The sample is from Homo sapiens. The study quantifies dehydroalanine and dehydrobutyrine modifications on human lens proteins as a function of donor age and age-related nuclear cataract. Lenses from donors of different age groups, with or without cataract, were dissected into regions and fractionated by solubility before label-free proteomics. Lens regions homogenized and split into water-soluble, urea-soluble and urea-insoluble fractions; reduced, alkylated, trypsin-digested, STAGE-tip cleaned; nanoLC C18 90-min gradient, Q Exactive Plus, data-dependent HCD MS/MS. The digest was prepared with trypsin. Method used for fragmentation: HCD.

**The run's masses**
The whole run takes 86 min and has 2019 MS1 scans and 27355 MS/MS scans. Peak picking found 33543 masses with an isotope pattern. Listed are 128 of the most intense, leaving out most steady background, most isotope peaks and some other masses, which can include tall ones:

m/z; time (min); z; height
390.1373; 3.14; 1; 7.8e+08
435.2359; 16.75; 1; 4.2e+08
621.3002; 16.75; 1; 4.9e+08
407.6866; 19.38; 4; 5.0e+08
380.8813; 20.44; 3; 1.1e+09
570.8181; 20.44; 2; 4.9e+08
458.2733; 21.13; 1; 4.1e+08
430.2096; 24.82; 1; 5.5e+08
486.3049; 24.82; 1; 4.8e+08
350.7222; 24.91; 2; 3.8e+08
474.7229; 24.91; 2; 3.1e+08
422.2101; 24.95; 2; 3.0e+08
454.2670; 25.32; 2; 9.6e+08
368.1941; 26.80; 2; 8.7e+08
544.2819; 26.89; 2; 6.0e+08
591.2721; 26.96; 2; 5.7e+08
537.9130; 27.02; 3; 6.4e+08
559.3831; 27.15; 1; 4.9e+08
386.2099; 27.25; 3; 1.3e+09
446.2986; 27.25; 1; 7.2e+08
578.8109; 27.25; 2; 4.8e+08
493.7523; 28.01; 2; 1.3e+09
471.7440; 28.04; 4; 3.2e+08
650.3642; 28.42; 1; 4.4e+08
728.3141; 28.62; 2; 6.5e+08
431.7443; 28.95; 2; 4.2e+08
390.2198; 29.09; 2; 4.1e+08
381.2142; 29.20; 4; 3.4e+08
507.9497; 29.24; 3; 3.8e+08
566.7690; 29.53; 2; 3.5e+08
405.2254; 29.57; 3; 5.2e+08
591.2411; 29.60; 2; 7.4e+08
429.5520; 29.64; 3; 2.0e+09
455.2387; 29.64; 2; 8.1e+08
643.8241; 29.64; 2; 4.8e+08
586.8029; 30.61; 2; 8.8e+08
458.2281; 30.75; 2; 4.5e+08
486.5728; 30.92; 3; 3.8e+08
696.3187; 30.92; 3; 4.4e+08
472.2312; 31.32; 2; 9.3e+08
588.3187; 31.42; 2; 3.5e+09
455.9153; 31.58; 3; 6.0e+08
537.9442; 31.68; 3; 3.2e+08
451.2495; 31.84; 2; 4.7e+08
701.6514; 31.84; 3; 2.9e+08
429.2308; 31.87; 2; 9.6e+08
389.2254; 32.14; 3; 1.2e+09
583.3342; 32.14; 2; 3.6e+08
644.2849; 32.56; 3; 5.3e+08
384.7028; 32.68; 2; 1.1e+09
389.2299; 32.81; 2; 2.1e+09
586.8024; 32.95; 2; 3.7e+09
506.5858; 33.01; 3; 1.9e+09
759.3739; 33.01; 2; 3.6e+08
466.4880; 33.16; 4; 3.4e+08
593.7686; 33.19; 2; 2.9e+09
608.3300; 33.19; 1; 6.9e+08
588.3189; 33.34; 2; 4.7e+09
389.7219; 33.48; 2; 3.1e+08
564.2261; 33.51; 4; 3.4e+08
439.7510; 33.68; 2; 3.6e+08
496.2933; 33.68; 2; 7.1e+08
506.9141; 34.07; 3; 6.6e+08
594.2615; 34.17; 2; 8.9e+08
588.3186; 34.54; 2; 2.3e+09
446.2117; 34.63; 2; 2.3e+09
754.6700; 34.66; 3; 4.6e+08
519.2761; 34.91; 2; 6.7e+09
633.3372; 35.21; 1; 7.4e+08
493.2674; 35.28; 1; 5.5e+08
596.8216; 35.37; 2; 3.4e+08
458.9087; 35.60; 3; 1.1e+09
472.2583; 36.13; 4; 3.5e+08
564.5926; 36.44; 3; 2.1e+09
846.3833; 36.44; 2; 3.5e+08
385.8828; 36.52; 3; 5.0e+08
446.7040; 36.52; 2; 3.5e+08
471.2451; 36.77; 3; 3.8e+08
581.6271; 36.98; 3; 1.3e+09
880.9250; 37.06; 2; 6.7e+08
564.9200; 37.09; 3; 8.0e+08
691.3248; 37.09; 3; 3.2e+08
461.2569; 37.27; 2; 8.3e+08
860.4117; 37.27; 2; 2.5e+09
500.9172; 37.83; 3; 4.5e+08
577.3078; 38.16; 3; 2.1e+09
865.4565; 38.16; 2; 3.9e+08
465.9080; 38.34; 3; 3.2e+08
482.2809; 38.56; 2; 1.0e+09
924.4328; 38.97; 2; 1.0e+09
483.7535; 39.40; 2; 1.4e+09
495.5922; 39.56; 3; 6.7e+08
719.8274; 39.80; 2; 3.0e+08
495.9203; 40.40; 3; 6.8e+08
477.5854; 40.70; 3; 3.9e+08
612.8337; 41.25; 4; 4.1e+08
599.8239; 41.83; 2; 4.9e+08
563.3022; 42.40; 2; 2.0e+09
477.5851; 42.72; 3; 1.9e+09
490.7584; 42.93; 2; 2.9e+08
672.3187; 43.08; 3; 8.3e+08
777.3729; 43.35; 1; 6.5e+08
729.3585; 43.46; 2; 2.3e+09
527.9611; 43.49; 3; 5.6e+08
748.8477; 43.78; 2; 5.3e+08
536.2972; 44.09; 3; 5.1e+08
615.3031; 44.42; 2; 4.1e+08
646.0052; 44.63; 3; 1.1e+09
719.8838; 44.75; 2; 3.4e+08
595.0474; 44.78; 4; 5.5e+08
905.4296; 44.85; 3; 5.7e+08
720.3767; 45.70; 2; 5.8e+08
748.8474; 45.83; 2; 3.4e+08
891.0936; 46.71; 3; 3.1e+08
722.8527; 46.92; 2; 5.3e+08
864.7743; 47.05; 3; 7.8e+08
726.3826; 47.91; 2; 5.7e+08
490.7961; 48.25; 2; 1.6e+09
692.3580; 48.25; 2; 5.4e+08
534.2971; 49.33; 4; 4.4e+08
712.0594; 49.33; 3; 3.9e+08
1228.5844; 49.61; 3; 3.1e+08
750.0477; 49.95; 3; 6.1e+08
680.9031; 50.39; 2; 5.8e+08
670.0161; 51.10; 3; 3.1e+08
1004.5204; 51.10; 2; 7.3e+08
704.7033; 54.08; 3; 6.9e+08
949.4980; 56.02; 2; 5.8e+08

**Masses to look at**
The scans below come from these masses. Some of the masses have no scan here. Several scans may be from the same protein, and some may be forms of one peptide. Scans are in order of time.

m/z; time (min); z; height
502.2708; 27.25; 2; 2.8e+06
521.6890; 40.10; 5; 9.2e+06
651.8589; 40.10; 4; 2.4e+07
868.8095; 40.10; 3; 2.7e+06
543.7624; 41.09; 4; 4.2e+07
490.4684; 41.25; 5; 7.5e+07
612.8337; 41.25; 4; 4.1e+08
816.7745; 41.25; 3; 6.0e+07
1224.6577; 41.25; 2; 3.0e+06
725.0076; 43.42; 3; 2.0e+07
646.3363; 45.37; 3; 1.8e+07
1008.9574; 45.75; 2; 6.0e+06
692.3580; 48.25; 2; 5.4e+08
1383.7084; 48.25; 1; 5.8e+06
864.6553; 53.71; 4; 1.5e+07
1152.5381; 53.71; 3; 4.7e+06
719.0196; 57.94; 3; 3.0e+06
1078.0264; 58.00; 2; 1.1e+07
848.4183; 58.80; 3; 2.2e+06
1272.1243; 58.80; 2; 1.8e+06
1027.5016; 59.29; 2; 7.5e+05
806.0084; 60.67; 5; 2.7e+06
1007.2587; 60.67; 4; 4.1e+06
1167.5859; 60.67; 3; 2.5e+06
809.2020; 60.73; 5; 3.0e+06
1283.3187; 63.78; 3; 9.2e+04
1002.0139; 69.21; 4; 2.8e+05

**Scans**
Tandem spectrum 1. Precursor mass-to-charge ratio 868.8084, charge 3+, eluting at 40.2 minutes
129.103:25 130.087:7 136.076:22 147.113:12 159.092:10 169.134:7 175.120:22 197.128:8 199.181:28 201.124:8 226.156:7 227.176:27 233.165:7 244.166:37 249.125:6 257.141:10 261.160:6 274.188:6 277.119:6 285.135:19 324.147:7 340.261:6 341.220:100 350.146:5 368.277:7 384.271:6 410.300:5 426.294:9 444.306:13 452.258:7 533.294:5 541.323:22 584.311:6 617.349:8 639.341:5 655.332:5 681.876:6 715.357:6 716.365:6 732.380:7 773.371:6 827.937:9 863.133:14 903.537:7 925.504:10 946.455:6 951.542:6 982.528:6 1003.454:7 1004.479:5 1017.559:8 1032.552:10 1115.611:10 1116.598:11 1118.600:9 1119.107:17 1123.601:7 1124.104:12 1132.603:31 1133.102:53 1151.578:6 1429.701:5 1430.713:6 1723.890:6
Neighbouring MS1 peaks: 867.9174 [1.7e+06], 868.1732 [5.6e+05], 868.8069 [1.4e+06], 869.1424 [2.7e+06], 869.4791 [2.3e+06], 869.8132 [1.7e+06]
Match: RLRDKQWHLEGSFPVLATEPPK, probability 90%
Protein: Beta-crystallin B1 (CRYBB1, P53674)
Peak labels: 147.113: y1; 244.166: y2; 341.220: y3; 1032.552: y18++; 426.294: b3; 541.323: b4; 617.349: b9++; 681.876: b10++; 925.504: b15++; 1017.559: b17++; 1132.603: b19++; 129.103: y1-H2O; 130.087: y1-NH3; 226.156: y2-H2O; 1123.601: b19-H2O++; 863.133: precursor-NH3+++; 169.134: internal PV-CO; 197.128: internal PV; 324.147: internal WH; 159.092: Imm-W; 1124.104: b19-H2O++ iso1; 1133.102: b19++ iso1

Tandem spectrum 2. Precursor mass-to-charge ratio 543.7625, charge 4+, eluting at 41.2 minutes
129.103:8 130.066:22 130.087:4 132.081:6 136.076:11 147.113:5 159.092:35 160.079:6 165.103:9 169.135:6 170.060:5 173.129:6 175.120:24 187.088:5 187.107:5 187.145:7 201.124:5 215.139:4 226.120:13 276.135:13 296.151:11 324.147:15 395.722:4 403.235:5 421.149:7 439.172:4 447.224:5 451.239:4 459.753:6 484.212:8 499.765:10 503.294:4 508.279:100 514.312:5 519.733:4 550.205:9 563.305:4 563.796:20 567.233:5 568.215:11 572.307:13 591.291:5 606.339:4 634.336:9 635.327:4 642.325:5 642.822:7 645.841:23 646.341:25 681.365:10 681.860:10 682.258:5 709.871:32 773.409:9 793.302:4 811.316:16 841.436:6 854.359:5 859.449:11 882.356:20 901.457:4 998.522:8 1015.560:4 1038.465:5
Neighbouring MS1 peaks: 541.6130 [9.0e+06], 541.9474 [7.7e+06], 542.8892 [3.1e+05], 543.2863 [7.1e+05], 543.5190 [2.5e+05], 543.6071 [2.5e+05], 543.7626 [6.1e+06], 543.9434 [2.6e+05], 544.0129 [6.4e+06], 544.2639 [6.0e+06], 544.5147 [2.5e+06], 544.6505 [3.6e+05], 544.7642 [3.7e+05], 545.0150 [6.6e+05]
Match: HWN[Deamidated]EWGAFQPQMQSLRR, probability 99%
Protein: Beta-crystallin B1 (CRYBB1, P53674)
Peak labels: 175.120: y1; 395.722: y6++; 459.753: y7++; 1015.560: y8; 508.279: y8++; 572.307: y9++; 645.841: y10++; 681.365: y11++; 709.871: y12++; 324.147: b2; 439.172: b3; 568.215: b4; 811.316: b6; 882.356: b7; 514.312: y4-NH3; 773.409: y6-NH3; 451.239: y7-NH3++; 998.522: y8-NH3; 499.765: y8-NH3++; 563.305: y9-H2O++; 563.796: y9-NH3++; 550.205: b4-H2O; 793.302: b6-H2O; 296.151: a2; 854.359: a7; 173.129: internal SL-CO; 201.124: internal SL; 226.120: internal QP; 276.135: internal FQ; 159.092: Imm-W; 646.341: y10++ iso1

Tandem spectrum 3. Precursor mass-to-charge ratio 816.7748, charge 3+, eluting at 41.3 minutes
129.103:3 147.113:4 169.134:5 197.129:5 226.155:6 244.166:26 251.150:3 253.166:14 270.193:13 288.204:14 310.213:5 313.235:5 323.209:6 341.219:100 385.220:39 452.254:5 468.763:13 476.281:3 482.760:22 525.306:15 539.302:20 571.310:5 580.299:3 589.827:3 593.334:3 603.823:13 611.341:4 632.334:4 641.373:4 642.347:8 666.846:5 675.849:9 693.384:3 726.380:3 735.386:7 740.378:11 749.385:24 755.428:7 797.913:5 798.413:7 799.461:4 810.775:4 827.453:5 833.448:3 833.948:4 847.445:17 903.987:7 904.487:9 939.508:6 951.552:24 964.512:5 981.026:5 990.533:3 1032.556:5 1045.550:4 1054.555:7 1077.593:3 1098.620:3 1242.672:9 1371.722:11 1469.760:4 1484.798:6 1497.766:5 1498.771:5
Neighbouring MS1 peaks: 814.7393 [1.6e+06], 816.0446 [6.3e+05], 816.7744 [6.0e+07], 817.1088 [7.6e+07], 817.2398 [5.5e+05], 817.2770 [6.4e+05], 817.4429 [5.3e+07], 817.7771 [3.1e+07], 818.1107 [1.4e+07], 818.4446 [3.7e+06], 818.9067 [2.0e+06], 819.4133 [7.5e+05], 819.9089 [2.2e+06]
Against scan 1, the neutral mass is about 156.10 Da lighter. The peaks in common include scan 1's y1, y2, y3 and y18++. Moved by the same mass, divided by the ion's charge: that scan's b3 to 270.193 (b2 here), b4 to 385.220 (b3 here), b9++ to 539.302 (b8++ here), b10++ to 603.823 (b9++ here), b15++ to 847.445 (b14++ here).
Match: LRDKQWHLEGSFPVLATEPPK, probability 99%
Protein: Beta-crystallin B1 (CRYBB1, P53674)
Peak labels: 147.113: y1; 244.166: y2; 341.219: y3; 571.310: y5; 642.347: y6; 755.428: y7; 951.552: y9; 476.281: y9++; 1098.620: y10; 593.334: y11++; 1242.672: y12; 1371.722: y13; 1484.798: y14; 1032.556: y18++; 270.193: b2; 385.220: b3; 641.373: b5; 827.453: b6; 964.512: b7; 482.760: b7++; 1077.593: b8; 539.302: b8++; 603.823: b9++; 632.334: b10++; 675.849: b11++; 1497.766: b12; 749.385: b12++; 797.913: b13++; 847.445: b14++; 903.987: b15++; 939.508: b16++; 1054.555: b18++; 129.103: y1-H2O; 226.155: y2-H2O; 323.209: y3-H2O; 452.254: y4-H2O; 253.166: b2-NH3; 666.846: b11-H2O++; 740.378: b12-H2O++; 981.026: b17-H2O++; 1045.550: b18-H2O++; 799.461: a6; 1469.760: a12; 810.775: precursor-H2O+++; 169.134: internal PV-CO; 197.129: internal PV; 251.150: internal HL; 310.213: internal PVL; 580.299: internal KQWH; 611.341: internal PVLATE; 798.413: b13++ iso1; 904.487: b15++ iso1; 1498.771: b12 iso1

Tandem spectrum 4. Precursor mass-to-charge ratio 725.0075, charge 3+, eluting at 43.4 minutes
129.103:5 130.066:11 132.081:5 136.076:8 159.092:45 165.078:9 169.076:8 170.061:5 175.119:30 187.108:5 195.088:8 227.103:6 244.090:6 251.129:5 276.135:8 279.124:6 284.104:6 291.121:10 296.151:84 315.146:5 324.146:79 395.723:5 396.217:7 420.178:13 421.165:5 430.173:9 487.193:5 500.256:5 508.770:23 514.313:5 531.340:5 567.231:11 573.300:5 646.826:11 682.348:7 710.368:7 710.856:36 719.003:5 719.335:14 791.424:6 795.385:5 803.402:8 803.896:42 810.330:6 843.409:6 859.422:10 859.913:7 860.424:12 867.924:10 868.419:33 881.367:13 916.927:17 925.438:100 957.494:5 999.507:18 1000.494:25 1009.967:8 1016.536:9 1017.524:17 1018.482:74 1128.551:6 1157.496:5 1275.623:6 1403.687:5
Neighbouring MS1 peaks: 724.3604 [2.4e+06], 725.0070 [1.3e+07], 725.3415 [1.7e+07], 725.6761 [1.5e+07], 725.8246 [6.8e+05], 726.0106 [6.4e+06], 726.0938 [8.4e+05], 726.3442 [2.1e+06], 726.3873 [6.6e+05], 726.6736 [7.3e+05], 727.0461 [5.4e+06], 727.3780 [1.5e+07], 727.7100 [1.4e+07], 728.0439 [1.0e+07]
Against scan 2, this peptide measures about 0.98 Da heavier. The peaks in common include that scan's b2 and y1. Shifted by that mass, divided by the ion's charge: that scan's y6++ to 396.217, y8 to 1016.536, y8++ to 508.770.
Match: HWNEWGAFQ[Deamidated]PQMQ[Deamidated]SLRR, probability 70% / HWNEWGAFQ[Deamidated]PQ[Deamidated]MQSLRR, probability 15% / HWNEWGAFQPQ[Deamidated]MQ[Deamidated]SLRR, probability 10%
The site of the modification is ambiguous.
Protein: Beta-crystallin B1 (CRYBB1, P53674)
Peak labels (best match): 175.119: y1; 531.340: y4; 791.424: y6; 396.217: y6++; 1016.536: y8; 508.770: y8++; 573.300: y9++; 646.826: y10++; 682.348: y11++; 710.856: y12++; 803.896: y13++; 868.419: y14++; 925.438: y15++; 1018.482: y16++; 324.146: b2; 567.231: b4; 810.330: b6; 881.367: b7; 1157.496: b9; 514.313: y4-NH3; 999.507: y8-NH3; 500.256: y8-NH3++; 1128.551: y9-NH3; 1275.623: y10-NH3; 1403.687: y12-NH3; 795.385: y13-NH3++; 859.422: y14-H2O++; 859.913: y14-NH3++; 916.927: y15-NH3++; 1009.967: y16-NH3++; 420.178: b3-H2O; 421.165: b3-NH3; 296.151: a2; 719.003: precursor-H2O+++; 719.335: precursor-NH3+++; 227.103: internal Q[Deamidated]P; 276.135: internal GAF; 315.146: internal WGA; 430.173: internal WNE; 487.193: internal NEWG; 159.092: Imm-W

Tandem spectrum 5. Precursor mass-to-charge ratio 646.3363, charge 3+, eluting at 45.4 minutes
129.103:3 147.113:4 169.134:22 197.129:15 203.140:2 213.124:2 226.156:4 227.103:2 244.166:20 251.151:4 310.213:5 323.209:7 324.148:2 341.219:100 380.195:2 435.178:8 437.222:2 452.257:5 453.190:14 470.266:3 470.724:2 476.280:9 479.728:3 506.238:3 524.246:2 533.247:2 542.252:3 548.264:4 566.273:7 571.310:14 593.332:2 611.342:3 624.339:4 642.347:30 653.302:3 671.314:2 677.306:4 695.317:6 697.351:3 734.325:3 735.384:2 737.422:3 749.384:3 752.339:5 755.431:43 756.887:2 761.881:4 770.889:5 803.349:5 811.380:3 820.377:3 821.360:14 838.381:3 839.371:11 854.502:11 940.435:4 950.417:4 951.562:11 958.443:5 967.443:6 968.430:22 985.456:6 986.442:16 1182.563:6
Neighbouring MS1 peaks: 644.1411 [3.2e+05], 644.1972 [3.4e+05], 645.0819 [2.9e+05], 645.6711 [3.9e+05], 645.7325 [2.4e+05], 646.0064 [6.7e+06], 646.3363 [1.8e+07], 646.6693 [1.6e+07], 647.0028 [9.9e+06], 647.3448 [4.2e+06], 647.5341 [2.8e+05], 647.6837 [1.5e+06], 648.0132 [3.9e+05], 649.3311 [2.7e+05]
Compared with scan 3, the neutral mass is about 511.32 Da lighter. Recurring here: that scan's y2, y3, y5, y6, y7, y9, y9++ and y11++. Moved by the same mass, divided by the ion's charge: scan 3's b7 to 453.190 (b3 here), b8 to 566.273 (b4 here), b12 to 986.442 (b8 here), b13++ to 542.252 (b9++ here).
Match: Q[Deamidated]WHLEGSFPVLATEPPK, probability 99%
Protein: Beta-crystallin B1 (CRYBB1, P53674)
Peak labels: 147.113: y1; 244.166: y2; 341.219: y3; 470.266: y4; 571.310: y5; 642.347: y6; 755.431: y7; 854.502: y8; 951.562: y9; 476.280: y9++; 593.332: y11++; 453.190: b3; 566.273: b4; 695.317: b5; 752.339: b6; 839.371: b7; 986.442: b8; 542.252: b9++; 1182.563: b10; 129.103: y1-H2O; 226.156: y2-H2O; 323.209: y3-H2O; 452.257: y4-H2O; 624.339: y6-H2O; 737.422: y7-H2O; 435.178: b3-H2O; 548.264: b4-H2O; 677.306: b5-H2O; 734.325: b6-H2O; 821.360: b7-H2O; 968.430: b8-H2O; 533.247: b9-H2O++; 811.380: a7; 958.443: a8; 169.134: internal PV-CO; 197.129: internal PV; 227.103: internal EP; 251.151: internal HL; 310.213: internal PVL; 324.148: internal WH; 380.195: internal HLE; 611.342: internal PVLATE

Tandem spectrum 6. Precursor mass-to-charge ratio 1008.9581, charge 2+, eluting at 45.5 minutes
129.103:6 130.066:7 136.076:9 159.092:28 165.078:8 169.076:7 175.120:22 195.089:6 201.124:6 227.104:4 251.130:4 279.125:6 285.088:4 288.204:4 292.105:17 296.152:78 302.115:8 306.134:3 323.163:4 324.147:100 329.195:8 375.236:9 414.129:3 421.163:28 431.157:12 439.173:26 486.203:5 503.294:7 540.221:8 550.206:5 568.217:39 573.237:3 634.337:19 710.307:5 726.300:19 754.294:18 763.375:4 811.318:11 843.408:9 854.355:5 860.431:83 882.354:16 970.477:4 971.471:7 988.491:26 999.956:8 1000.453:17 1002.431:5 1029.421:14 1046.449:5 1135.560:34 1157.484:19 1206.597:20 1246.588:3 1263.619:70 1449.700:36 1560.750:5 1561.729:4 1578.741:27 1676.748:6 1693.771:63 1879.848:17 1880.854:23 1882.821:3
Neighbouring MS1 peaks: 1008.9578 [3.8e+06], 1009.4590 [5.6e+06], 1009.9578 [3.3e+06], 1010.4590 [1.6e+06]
Relative to scan 2, the neutral mass is about 155.12 Da lighter. Recurring here: that scan's b2, b3, b4, b6, b7 and y1. Shifted by that mass: that scan's y8 to 860.431 (y7 here).
Match: HWN[Deamidated]EWGAFQPQ[Deamidated]MQSLR, probability 99%
Protein: Beta-crystallin B1 (CRYBB1, P53674)
Peak labels: 175.120: y1; 288.204: y2; 375.236: y3; 503.294: y4; 634.337: y5; 763.375: y6; 860.431: y7; 988.491: y8; 1135.560: y9; 1206.597: y10; 1263.619: y11; 1449.700: y12; 1578.741: y13; 1693.771: y14; 1879.848: y15; 324.147: b2; 439.173: b3; 568.217: b4; 754.294: b5; 811.318: b6; 882.354: b7; 1029.421: b8; 1157.484: b9; 843.408: y7-NH3; 970.477: y8-H2O; 971.471: y8-NH3; 1246.588: y11-NH3; 1676.748: y14-NH3; 306.134: b2-H2O; 421.163: b3-H2O; 550.206: b4-H2O; 296.152: a2; 540.221: a4; 726.300: a5; 854.355: a7; 999.956: precursor-H2O++; 1000.453: precursor-NH3++; 201.124: internal SL; 227.104: internal PQ[Deamidated]; 302.115: internal WN[Deamidated]; 431.157: internal WN[Deamidated]E; 486.203: internal QPQ[Deamidated]M; 573.237: internal PQ[Deamidated]MQS; 159.092: Imm-W; 1880.854: y15 iso1

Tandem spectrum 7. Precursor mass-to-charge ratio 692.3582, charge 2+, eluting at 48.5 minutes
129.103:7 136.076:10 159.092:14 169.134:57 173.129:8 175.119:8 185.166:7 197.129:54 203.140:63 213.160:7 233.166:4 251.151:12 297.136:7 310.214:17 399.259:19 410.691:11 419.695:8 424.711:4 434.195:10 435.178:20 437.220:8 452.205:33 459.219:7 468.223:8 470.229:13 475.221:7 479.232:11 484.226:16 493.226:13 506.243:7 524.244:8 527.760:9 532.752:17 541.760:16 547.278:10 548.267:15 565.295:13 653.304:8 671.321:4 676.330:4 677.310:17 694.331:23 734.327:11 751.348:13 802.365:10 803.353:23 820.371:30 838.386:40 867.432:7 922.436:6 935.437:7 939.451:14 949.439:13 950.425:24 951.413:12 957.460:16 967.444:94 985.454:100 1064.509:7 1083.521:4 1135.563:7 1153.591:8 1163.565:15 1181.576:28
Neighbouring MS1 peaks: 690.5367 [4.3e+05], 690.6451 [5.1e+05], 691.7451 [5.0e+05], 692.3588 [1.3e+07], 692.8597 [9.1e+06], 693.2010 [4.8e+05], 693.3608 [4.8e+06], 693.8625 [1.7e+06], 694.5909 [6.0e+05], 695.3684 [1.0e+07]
Match: QWHLEGSFPVLA, probability 99%
Protein: Beta-crystallin B1 (CRYBB1, P53674)
Peak labels: 203.140: y2; 399.259: y4; 452.205: b3; 565.295: b4; 694.331: b5; 751.348: b6; 838.386: b7; 419.695: b7++; 985.454: b8; 493.226: b8++; 541.760: b9++; 1181.576: b10; 297.136: b2-H2O; 434.195: b3-H2O; 435.178: b3-NH3; 547.278: b4-H2O; 548.267: b4-NH3; 676.330: b5-H2O; 677.310: b5-NH3; 734.327: b6-NH3; 820.371: b7-H2O; 410.691: b7-H2O++; 967.444: b8-H2O; 484.226: b8-H2O++; 1064.509: b9-H2O; 532.752: b9-H2O++; 1163.565: b10-H2O; 957.460: a8; 169.134: internal PV-CO; 185.166: internal VL-CO; 197.129: internal PV; 213.160: internal VL; 251.151: internal HL; 310.214: internal PVL; 159.092: Imm-W

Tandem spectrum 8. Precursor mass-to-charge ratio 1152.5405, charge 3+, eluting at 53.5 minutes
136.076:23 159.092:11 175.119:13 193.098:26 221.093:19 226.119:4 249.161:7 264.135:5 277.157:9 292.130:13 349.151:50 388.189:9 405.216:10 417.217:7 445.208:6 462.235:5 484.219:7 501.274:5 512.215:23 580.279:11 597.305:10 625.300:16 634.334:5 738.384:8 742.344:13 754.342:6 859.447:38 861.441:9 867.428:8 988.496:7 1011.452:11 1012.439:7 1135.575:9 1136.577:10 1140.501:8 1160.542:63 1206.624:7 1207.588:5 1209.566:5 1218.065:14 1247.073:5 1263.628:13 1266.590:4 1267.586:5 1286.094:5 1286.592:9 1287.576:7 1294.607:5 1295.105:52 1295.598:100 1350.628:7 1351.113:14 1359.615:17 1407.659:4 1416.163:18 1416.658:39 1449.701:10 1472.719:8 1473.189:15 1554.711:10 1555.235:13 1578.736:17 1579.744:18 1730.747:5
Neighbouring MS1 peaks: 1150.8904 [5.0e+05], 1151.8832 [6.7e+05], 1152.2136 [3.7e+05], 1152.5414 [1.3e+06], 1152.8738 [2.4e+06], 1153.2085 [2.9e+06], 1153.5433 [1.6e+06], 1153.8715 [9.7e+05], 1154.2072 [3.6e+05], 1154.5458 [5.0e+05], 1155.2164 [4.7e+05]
Relative to scan 6, this peptide measures about 1438.70 Da heavier. Shared peaks include scan 6's y1, y5, y8, y11, y12 and y13.
Match: GYQYLLEPGDFRHWN[Deamidated]EWGAFQ[Deamidated]PQMQSLR, probability 95%
Protein: Beta-crystallin B1 (CRYBB1, P53674)
Peak labels: 175.119: y1; 634.334: y5; 859.447: y7; 988.496: y8; 1263.628: y11; 1449.701: y12; 1578.736: y13; 1160.542: y18++; 1218.065: y19++; 1295.105: y21++; 1359.615: y22++; 1416.163: y23++; 221.093: b2; 349.151: b3; 512.215: b4; 625.300: b5; 738.384: b6; 867.428: b7; 1286.094: y21-H2O++; 1286.592: y21-NH3++; 1351.113: y22-NH3++; 1407.659: y23-NH3++; 193.098: a2; 484.219: a4; 597.305: a5; 226.119: internal PQ; 249.161: internal YL-CO; 264.135: internal YQ-CO; 277.157: internal YL; 292.130: internal YQ; 405.216: internal QYL; 445.208: internal AFQ[Deamidated]P; 136.076: Imm-Y; 159.092: Imm-W; 1295.598: y21++ iso1; 1416.658: y23++ iso1; 1579.744: y13 iso1

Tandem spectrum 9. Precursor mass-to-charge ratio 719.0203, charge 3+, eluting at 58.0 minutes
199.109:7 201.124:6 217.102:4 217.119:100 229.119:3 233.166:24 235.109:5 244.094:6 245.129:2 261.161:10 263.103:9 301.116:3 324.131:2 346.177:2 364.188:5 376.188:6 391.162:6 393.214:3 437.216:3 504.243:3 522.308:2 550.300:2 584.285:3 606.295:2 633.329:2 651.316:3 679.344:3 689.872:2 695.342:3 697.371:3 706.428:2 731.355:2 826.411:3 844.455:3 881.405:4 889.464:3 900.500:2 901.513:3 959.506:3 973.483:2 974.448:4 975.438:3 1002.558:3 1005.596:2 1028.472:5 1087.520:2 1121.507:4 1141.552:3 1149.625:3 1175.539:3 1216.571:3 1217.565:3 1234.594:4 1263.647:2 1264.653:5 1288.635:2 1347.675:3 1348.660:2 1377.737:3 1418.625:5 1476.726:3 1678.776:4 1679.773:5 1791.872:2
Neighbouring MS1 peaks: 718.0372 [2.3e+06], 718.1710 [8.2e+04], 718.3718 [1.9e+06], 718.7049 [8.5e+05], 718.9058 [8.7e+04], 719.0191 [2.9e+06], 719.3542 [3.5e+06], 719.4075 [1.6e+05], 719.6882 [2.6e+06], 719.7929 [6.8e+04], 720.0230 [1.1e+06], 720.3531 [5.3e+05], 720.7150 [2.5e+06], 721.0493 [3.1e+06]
Match: LFDQFFGEHLLESDLFPT, probability 99%
Protein: Alpha-crystallin B chain (CRYAB, P02511)
Peak labels: 217.119: y2; 364.188: y3; 679.344: y12++; 826.411: y14++; 261.161: b2; 376.188: b3; 504.243: b4; 651.316: b5; 1121.507: b9; 1234.594: b10; 1347.675: b11; 1476.726: b12; 1678.776: b14; 1791.872: b15; 199.109: y2-H2O; 346.177: y3-H2O; 1216.571: b10-H2O; 1217.565: b10-NH3; 233.166: a2; 201.124: internal DL-CO; 229.119: internal DL; 235.109: internal FD-CO; 244.094: internal DQ; 245.129: internal FP; 263.103: internal FD; 324.131: internal GEH; 391.162: internal FDQ; 437.216: internal GEHL; 1679.773: b14 iso1

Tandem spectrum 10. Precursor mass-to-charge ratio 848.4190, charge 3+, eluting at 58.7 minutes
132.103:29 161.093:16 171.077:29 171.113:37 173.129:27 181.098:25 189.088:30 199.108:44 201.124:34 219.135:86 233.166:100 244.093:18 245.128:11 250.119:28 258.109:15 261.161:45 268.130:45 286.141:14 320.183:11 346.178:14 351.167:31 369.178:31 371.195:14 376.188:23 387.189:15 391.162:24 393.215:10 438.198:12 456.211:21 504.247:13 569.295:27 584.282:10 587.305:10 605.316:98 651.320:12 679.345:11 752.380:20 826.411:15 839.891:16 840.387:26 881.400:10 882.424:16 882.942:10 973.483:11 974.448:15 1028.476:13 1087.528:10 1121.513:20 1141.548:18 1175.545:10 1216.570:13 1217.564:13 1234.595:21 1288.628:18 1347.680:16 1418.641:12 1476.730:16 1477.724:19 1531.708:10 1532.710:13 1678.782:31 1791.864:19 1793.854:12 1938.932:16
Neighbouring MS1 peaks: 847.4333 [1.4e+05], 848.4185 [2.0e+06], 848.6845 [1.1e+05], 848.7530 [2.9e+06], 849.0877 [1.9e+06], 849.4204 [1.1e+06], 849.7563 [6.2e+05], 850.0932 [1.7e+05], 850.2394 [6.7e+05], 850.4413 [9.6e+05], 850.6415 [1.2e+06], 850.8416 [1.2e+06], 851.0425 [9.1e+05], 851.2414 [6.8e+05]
Compared with scan 9, the neutral mass is about 388.20 Da heavier. Recurring here: that scan's b4, b5, b9, b10, b11, b12, b14 and b15. Moved by the same mass: that scan's y2 to 605.316 (y6 here), y3 to 752.380 (y7 here).
Match: LFDQFFGEHLLESDLFPTSTSL, probability 99%
Protein: Alpha-crystallin B chain (CRYAB, P02511)
Peak labels: 132.103: y1; 219.135: y2; 320.183: y3; 605.316: y6; 752.380: y7; 261.161: b2; 376.188: b3; 504.247: b4; 651.320: b5; 1121.513: b9; 1234.595: b10; 1347.680: b11; 1476.730: b12; 1678.782: b14; 839.891: b14++; 1791.864: b15; 1938.932: b16; 201.124: y2-H2O; 587.305: y6-H2O; 1217.564: b10-NH3; 233.166: a2; 161.093: internal TS-CO; 171.077: internal TS-H2O; 171.113: internal PT-CO; 181.098: internal PT-H2O; 189.088: internal TS; 199.108: internal PT; 244.093: internal DQ; 245.128: internal FP; 268.130: internal PTS-H2O; 286.141: internal PTS; 346.178: internal FPT; 387.189: internal PTST; 391.162: internal FDQ; 840.387: b14++ iso1; 1477.724: b12 iso1

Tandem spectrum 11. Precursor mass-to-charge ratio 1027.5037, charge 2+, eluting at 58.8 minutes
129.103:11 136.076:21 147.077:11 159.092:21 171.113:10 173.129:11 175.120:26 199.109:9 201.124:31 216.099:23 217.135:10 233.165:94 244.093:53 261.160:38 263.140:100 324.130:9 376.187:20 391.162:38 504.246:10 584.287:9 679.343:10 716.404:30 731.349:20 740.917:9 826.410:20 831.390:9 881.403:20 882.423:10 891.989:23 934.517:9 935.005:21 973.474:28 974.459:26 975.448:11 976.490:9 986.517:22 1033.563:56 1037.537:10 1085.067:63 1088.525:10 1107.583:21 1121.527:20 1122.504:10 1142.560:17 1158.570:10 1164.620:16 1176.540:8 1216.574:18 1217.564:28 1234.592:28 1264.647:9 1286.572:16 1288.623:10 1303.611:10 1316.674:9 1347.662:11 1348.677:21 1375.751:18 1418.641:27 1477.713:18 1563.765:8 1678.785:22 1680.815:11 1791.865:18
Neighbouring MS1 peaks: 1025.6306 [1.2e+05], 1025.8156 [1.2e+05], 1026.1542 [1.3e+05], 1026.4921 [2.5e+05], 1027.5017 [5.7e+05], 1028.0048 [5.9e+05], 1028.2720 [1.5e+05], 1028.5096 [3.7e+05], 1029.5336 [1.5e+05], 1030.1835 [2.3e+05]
Compared with scan 9, the neutral mass is about 101.05 Da lighter. The peaks in common include scan 9's b2, b3, b4, b10, b11, b14 and b15. Shifted by that mass: that scan's y3 to 263.140 (y2 here).
Match: LFDQFFGEHLLESDLFP, probability 99%
Protein: Alpha-crystallin B chain (CRYAB, P02511)
Peak labels: 263.140: y2; 261.160: b2; 376.187: b3; 504.246: b4; 1234.592: b10; 1347.662: b11; 1563.765: b13; 1678.785: b14; 1791.865: b15; 1216.574: b10-H2O; 1217.564: b10-NH3; 831.390: b14-NH3++; 233.165: a2; 324.130: internal GEH; 391.162: internal FDQ

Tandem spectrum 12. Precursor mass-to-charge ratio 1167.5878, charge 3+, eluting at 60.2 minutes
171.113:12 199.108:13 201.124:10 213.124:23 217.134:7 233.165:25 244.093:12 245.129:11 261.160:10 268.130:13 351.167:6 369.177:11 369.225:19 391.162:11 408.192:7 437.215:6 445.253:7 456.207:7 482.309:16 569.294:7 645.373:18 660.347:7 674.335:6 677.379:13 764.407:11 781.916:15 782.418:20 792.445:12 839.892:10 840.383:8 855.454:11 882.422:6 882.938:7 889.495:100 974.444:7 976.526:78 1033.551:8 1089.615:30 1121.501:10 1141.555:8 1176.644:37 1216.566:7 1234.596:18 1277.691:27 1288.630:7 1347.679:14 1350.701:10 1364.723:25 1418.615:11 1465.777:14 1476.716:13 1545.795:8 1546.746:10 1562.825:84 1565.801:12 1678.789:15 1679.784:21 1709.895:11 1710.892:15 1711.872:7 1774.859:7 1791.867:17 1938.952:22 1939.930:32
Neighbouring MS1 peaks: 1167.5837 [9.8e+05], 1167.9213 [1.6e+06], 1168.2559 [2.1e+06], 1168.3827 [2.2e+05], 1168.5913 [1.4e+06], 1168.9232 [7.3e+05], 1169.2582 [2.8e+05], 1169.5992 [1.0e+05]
Compared with scan 10, the neutral mass is about 957.51 Da heavier. The peaks in common include scan 10's b2, b9, b10, b11, b12, b14, b14++ and b15. Shifted by that mass: scan 10's y1 to 1089.615 (y9 here), y2 to 1176.644 (y10 here), y3 to 1277.691 (y11 here), y6 to 1562.825 (y14 here), y7 to 1709.895 (y15 here).
Match: LFDQFFGEHLLESDLFPTSTSLSPFYLRPP, probability 99%
Protein: Alpha-crystallin B chain (CRYAB, P02511)
Peak labels: 213.124: y2; 369.225: y3; 482.309: y4; 645.373: y5; 792.445: y6; 889.495: y7; 445.253: y7++; 976.526: y8; 1089.615: y9; 1176.644: y10; 1277.691: y11; 1364.723: y12; 1465.777: y13; 1562.825: y14; 781.916: y14++; 1709.895: y15; 855.454: y15++; 261.160: b2; 1121.501: b9; 1234.596: b10; 1347.679: b11; 674.335: b11++; 1476.716: b12; 1678.789: b14; 839.892: b14++; 1791.867: b15; 1545.795: y14-NH3; 233.165: a2; 171.113: internal PT-CO; 199.108: internal PT; 201.124: internal SL; 217.134: internal FP-CO; 244.093: internal DQ; 245.129: internal FP; 391.162: internal FDQ; 408.192: internal PFY; 437.215: internal GEHL; 677.379: internal PFYLR; 782.418: y14++ iso1; 1679.784: b14 iso1; 1710.892: y15 iso1

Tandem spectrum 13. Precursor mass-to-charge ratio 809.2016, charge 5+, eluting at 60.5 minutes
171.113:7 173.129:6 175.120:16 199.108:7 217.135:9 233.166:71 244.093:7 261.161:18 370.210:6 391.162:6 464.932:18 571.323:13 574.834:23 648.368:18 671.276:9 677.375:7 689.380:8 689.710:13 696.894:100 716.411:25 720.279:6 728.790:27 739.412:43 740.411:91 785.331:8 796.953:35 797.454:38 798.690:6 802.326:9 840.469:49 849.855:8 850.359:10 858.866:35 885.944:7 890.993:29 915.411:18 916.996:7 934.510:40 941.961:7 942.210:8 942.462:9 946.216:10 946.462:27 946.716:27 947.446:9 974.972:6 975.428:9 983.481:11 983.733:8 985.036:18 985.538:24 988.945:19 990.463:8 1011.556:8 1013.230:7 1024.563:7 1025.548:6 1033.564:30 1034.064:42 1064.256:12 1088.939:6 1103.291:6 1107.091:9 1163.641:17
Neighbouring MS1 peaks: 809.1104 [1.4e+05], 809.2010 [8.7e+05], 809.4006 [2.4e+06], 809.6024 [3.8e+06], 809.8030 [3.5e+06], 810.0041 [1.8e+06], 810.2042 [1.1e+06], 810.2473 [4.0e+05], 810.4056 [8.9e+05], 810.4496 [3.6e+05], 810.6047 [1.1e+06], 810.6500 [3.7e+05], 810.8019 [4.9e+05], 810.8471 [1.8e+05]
Match: LFDQFFGEHLLESDLFPTSTSLSPFYLRPPSFLR + a calcium ion in place of two protons (+37.947 Da) (site open), probability 40%
Protein: Alpha-crystallin B chain (CRYAB, P02511), if the peptide is right
Peak labels: 175.120: y1; 716.411: y6; 574.834: y9++; 648.368: y10++; 696.894: y11++; 464.932: y11+++; 740.411: y12++; 796.953: y13++; 840.469: y14++; 890.993: y15++; 934.510: y16++; 985.036: y17++; 1033.564: y18++; 689.380: y18+++; 1107.091: y19++; 1163.641: y20++; 261.161: b2; 858.866: b14++; 915.411: b15++; 988.945: b16++; 1024.563: y18-H2O++; 849.855: b14-H2O++; 850.359: b14-NH3++; 233.166: a2; 171.113: internal PT-CO; 199.108: internal PT; 677.375: internal PFYLR; 689.710: y18+++ iso1; 797.454: y13++ iso1; 985.538: y17++ iso1; 1034.064: y18++ iso1

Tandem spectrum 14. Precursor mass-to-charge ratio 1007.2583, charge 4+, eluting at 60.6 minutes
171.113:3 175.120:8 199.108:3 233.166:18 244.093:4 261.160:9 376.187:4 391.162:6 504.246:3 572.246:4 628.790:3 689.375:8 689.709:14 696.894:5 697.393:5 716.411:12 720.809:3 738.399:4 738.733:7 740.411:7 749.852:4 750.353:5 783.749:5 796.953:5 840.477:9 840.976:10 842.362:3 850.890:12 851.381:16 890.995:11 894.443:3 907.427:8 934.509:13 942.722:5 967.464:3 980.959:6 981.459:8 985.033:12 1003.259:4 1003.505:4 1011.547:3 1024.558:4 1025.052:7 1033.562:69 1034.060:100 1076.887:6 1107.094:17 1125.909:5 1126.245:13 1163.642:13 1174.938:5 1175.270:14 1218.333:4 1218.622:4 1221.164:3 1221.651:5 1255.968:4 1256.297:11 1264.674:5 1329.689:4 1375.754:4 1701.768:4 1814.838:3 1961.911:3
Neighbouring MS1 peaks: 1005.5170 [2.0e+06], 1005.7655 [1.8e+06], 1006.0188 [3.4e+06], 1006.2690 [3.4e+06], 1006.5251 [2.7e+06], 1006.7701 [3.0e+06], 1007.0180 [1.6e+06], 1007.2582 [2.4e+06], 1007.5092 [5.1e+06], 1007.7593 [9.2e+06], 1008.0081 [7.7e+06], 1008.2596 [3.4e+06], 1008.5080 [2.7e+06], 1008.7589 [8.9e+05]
Against scan 10, this peptide measures about 1482.77 Da heavier. Shared peaks include that scan's b2, b3 and b4.
Match: LFDQFFGEHLLESDLFPTSTSLSPFYLRPPSFLR and a sodium ion in place of a proton (+21.982 Da), position not fixed by the fragments, probability 90%
Protein: Alpha-crystallin B chain (CRYAB, P02511)
Peak labels: 175.120: y1; 716.411: y6; 696.894: y11++; 740.411: y12++; 796.953: y13++; 840.477: y14++; 890.995: y15++; 934.509: y16++; 985.033: y17++; 1033.562: y18++; 689.375: y18+++; 1107.094: y19++; 738.399: y19+++; 1163.642: y20++; 1264.674: y22++; 1076.887: y28+++; 1125.909: y29+++; 1174.938: y30+++; 1255.968: y32+++; 261.160: b2; 376.187: b3; 504.246: b4; 572.246: b9++; 628.790: b10++; 749.852: b12++; 850.890: b14++; 907.427: b15++; 980.959: b16++; 1375.754: y11-NH3; 1024.558: y18-H2O++; 1025.052: y18-NH3++; 842.362: b14-NH3++; 233.166: a2; 171.113: internal PT-CO; 199.108: internal PT; 244.093: internal DQ; 391.162: internal FDQ; 689.709: y18+++ iso1; 697.393: y11++ iso1; 738.733: y19+++ iso1; 750.353: b12++ iso1; 840.976: y14++ iso1; 981.459: b16++ iso1; 1034.060: y18++ iso1; 1126.245: y29+++ iso1; 1175.270: y30+++ iso1; 1256.297: y32+++ iso1

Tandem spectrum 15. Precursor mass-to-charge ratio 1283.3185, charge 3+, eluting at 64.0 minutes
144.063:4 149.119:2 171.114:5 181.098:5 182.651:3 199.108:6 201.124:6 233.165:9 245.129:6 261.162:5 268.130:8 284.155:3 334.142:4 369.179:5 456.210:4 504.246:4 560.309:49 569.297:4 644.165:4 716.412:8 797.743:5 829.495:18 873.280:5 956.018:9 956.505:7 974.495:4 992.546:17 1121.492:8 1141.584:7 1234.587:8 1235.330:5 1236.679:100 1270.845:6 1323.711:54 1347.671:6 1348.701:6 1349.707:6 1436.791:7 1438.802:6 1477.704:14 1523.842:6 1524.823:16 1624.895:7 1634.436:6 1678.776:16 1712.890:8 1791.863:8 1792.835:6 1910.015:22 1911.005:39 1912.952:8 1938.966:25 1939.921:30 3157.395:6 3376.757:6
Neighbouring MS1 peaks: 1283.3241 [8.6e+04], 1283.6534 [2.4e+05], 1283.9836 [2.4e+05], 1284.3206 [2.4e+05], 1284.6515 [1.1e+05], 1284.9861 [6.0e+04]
Compared with scan 12, the neutral mass is about 347.19 Da heavier. The peaks in common include that scan's b2, b9, b10, b11, b14 and b15. Moved by the same mass: that scan's y2 to 560.309 (y5 here), y3 to 716.412 (y6 here), y4 to 829.495 (y7 here), y5 to 992.546 (y8 here), y7 to 1236.679 (y10 here).
Match: LFDQFFGEHLLESDLFPTSTSLSPFYLRPPSFL, probability 99%
Protein: Alpha-crystallin B chain (CRYAB, P02511)
Peak labels: 560.309: y5; 716.412: y6; 829.495: y7; 992.546: y8; 1236.679: y10; 1323.711: y11; 1436.791: y12; 1523.842: y13; 1624.895: y14; 1910.015: y17; 261.162: b2; 504.246: b4; 1121.492: b9; 1234.587: b10; 1347.671: b11; 1678.776: b14; 1791.863: b15; 1938.966: b16; 233.165: a2; 171.114: internal PT-CO; 181.098: internal PT-H2O; 199.108: internal PT; 201.124: internal SL; 245.129: internal FP; 334.142: internal FGE; 1911.005: y17 iso1

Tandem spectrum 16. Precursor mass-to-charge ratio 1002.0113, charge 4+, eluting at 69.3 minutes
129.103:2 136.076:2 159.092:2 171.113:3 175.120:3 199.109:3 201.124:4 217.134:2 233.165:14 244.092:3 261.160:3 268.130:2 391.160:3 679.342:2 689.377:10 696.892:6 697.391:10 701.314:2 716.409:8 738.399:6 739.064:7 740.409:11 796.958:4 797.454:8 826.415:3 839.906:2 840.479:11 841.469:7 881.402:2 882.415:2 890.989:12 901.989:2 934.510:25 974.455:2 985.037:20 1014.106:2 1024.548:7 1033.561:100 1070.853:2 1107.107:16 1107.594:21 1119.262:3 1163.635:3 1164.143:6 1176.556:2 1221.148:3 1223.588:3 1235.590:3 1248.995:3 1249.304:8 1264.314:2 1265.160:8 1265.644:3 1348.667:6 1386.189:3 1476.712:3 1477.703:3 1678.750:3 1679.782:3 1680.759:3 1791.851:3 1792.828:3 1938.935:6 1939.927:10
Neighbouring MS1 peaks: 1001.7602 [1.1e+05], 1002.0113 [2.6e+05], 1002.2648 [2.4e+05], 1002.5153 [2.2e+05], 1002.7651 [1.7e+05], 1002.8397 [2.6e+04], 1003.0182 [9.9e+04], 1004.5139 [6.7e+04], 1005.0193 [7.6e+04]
Compared with scan 14, this peptide measures about 20.99 Da lighter. Shared peaks include scan 14's y15++, y16++, y17++, y18++, y18+++, y19++, y19+++ and y20++.
Match: LFDQ[Deamidated]FFGEHLLESDLFPTSTSLSPFYLRPPSFLR, probability 85%
Protein: Alpha-crystallin B chain (CRYAB, P02511)
Peak labels: 175.120: y1; 716.409: y6; 696.892: y11++; 740.409: y12++; 796.958: y13++; 840.479: y14++; 890.989: y15++; 934.510: y16++; 985.037: y17++; 1033.561: y18++; 689.377: y18+++; 1107.107: y19++; 738.399: y19+++; 1163.635: y20++; 1221.148: y21++; 261.160: b2; 1235.590: b10; 1348.667: b11; 1477.703: b12; 1679.782: b14; 1792.828: b15; 1939.927: b16; 1024.548: y18-H2O++; 233.165: a2; 171.113: internal PT-CO; 199.109: internal PT; 201.124: internal SL; 136.076: Imm-Y; 697.391: y11++ iso1; 1164.143: y20++ iso1

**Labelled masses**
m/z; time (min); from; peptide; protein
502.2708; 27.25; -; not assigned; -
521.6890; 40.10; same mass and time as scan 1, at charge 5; RLRDKQWHLEGSFPVLATEPPK; CRYBB1
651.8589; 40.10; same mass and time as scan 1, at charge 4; RLRDKQWHLEGSFPVLATEPPK; CRYBB1
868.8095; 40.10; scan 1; RLRDKQWHLEGSFPVLATEPPK; CRYBB1
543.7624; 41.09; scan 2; HWN[Deamidated]EWGAFQPQMQSLRR; CRYBB1
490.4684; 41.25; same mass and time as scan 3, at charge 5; LRDKQWHLEGSFPVLATEPPK; CRYBB1
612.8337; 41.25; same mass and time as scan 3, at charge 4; LRDKQWHLEGSFPVLATEPPK; CRYBB1
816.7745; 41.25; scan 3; LRDKQWHLEGSFPVLATEPPK; CRYBB1
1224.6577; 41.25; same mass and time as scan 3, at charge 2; LRDKQWHLEGSFPVLATEPPK; CRYBB1
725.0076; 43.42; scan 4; HWNEWGAFQ[Deamidated]PQMQ[Deamidated]SLRR (site uncertain); CRYBB1
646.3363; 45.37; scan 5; Q[Deamidated]WHLEGSFPVLATEPPK; CRYBB1
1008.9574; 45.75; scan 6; HWN[Deamidated]EWGAFQPQ[Deamidated]MQSLR; CRYBB1
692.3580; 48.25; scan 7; QWHLEGSFPVLA; CRYBB1
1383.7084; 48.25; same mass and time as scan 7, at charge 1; QWHLEGSFPVLA; CRYBB1
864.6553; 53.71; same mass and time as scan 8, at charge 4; GYQYLLEPGDFRHWN[Deamidated]EWGAFQ[Deamidated]PQMQSLR; CRYBB1
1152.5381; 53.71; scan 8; GYQYLLEPGDFRHWN[Deamidated]EWGAFQ[Deamidated]PQMQSLR; CRYBB1
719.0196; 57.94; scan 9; LFDQFFGEHLLESDLFPT; CRYAB
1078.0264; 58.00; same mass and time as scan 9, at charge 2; LFDQFFGEHLLESDLFPT; CRYAB
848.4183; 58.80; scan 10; LFDQFFGEHLLESDLFPTSTSL; CRYAB
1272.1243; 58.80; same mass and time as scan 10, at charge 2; LFDQFFGEHLLESDLFPTSTSL; CRYAB
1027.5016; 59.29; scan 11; LFDQFFGEHLLESDLFP; CRYAB
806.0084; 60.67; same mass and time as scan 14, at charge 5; LFDQFFGEHLLESDLFPTSTSLSPFYLRPPSFLR, carrying a sodium ion in place of a proton (+21.982 Da) at an undetermined site; CRYAB
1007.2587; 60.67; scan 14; LFDQFFGEHLLESDLFPTSTSLSPFYLRPPSFLR with a sodium ion in place of a proton (+21.982 Da); the site is not settled; CRYAB
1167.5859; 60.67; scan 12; LFDQFFGEHLLESDLFPTSTSLSPFYLRPP; CRYAB
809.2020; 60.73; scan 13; LFDQFFGEHLLESDLFPTSTSLSPFYLRPPSFLR + a calcium ion in place of two protons (+37.947 Da) (site open) (only a guess); CRYAB, if the peptide is right
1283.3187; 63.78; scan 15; LFDQFFGEHLLESDLFPTSTSLSPFYLRPPSFL; CRYAB
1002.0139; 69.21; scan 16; LFDQ[Deamidated]FFGEHLLESDLFPTSTSLSPFYLRPPSFLR; CRYAB

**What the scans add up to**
- Scans 1, 2, 3, 4, 5, 6, 7 and 8: 7 peptides of Beta-crystallin B1 (CRYBB1, P53674). These scans cover residues 203-252 of its 252 residues.
- Scans 9, 10, 11, 12, 14, 15 and 16: 6 peptides of Alpha-crystallin B chain (CRYAB, P02511). These scans cover residues 23-56 of its 175 residues. Scan 13 may belong here too.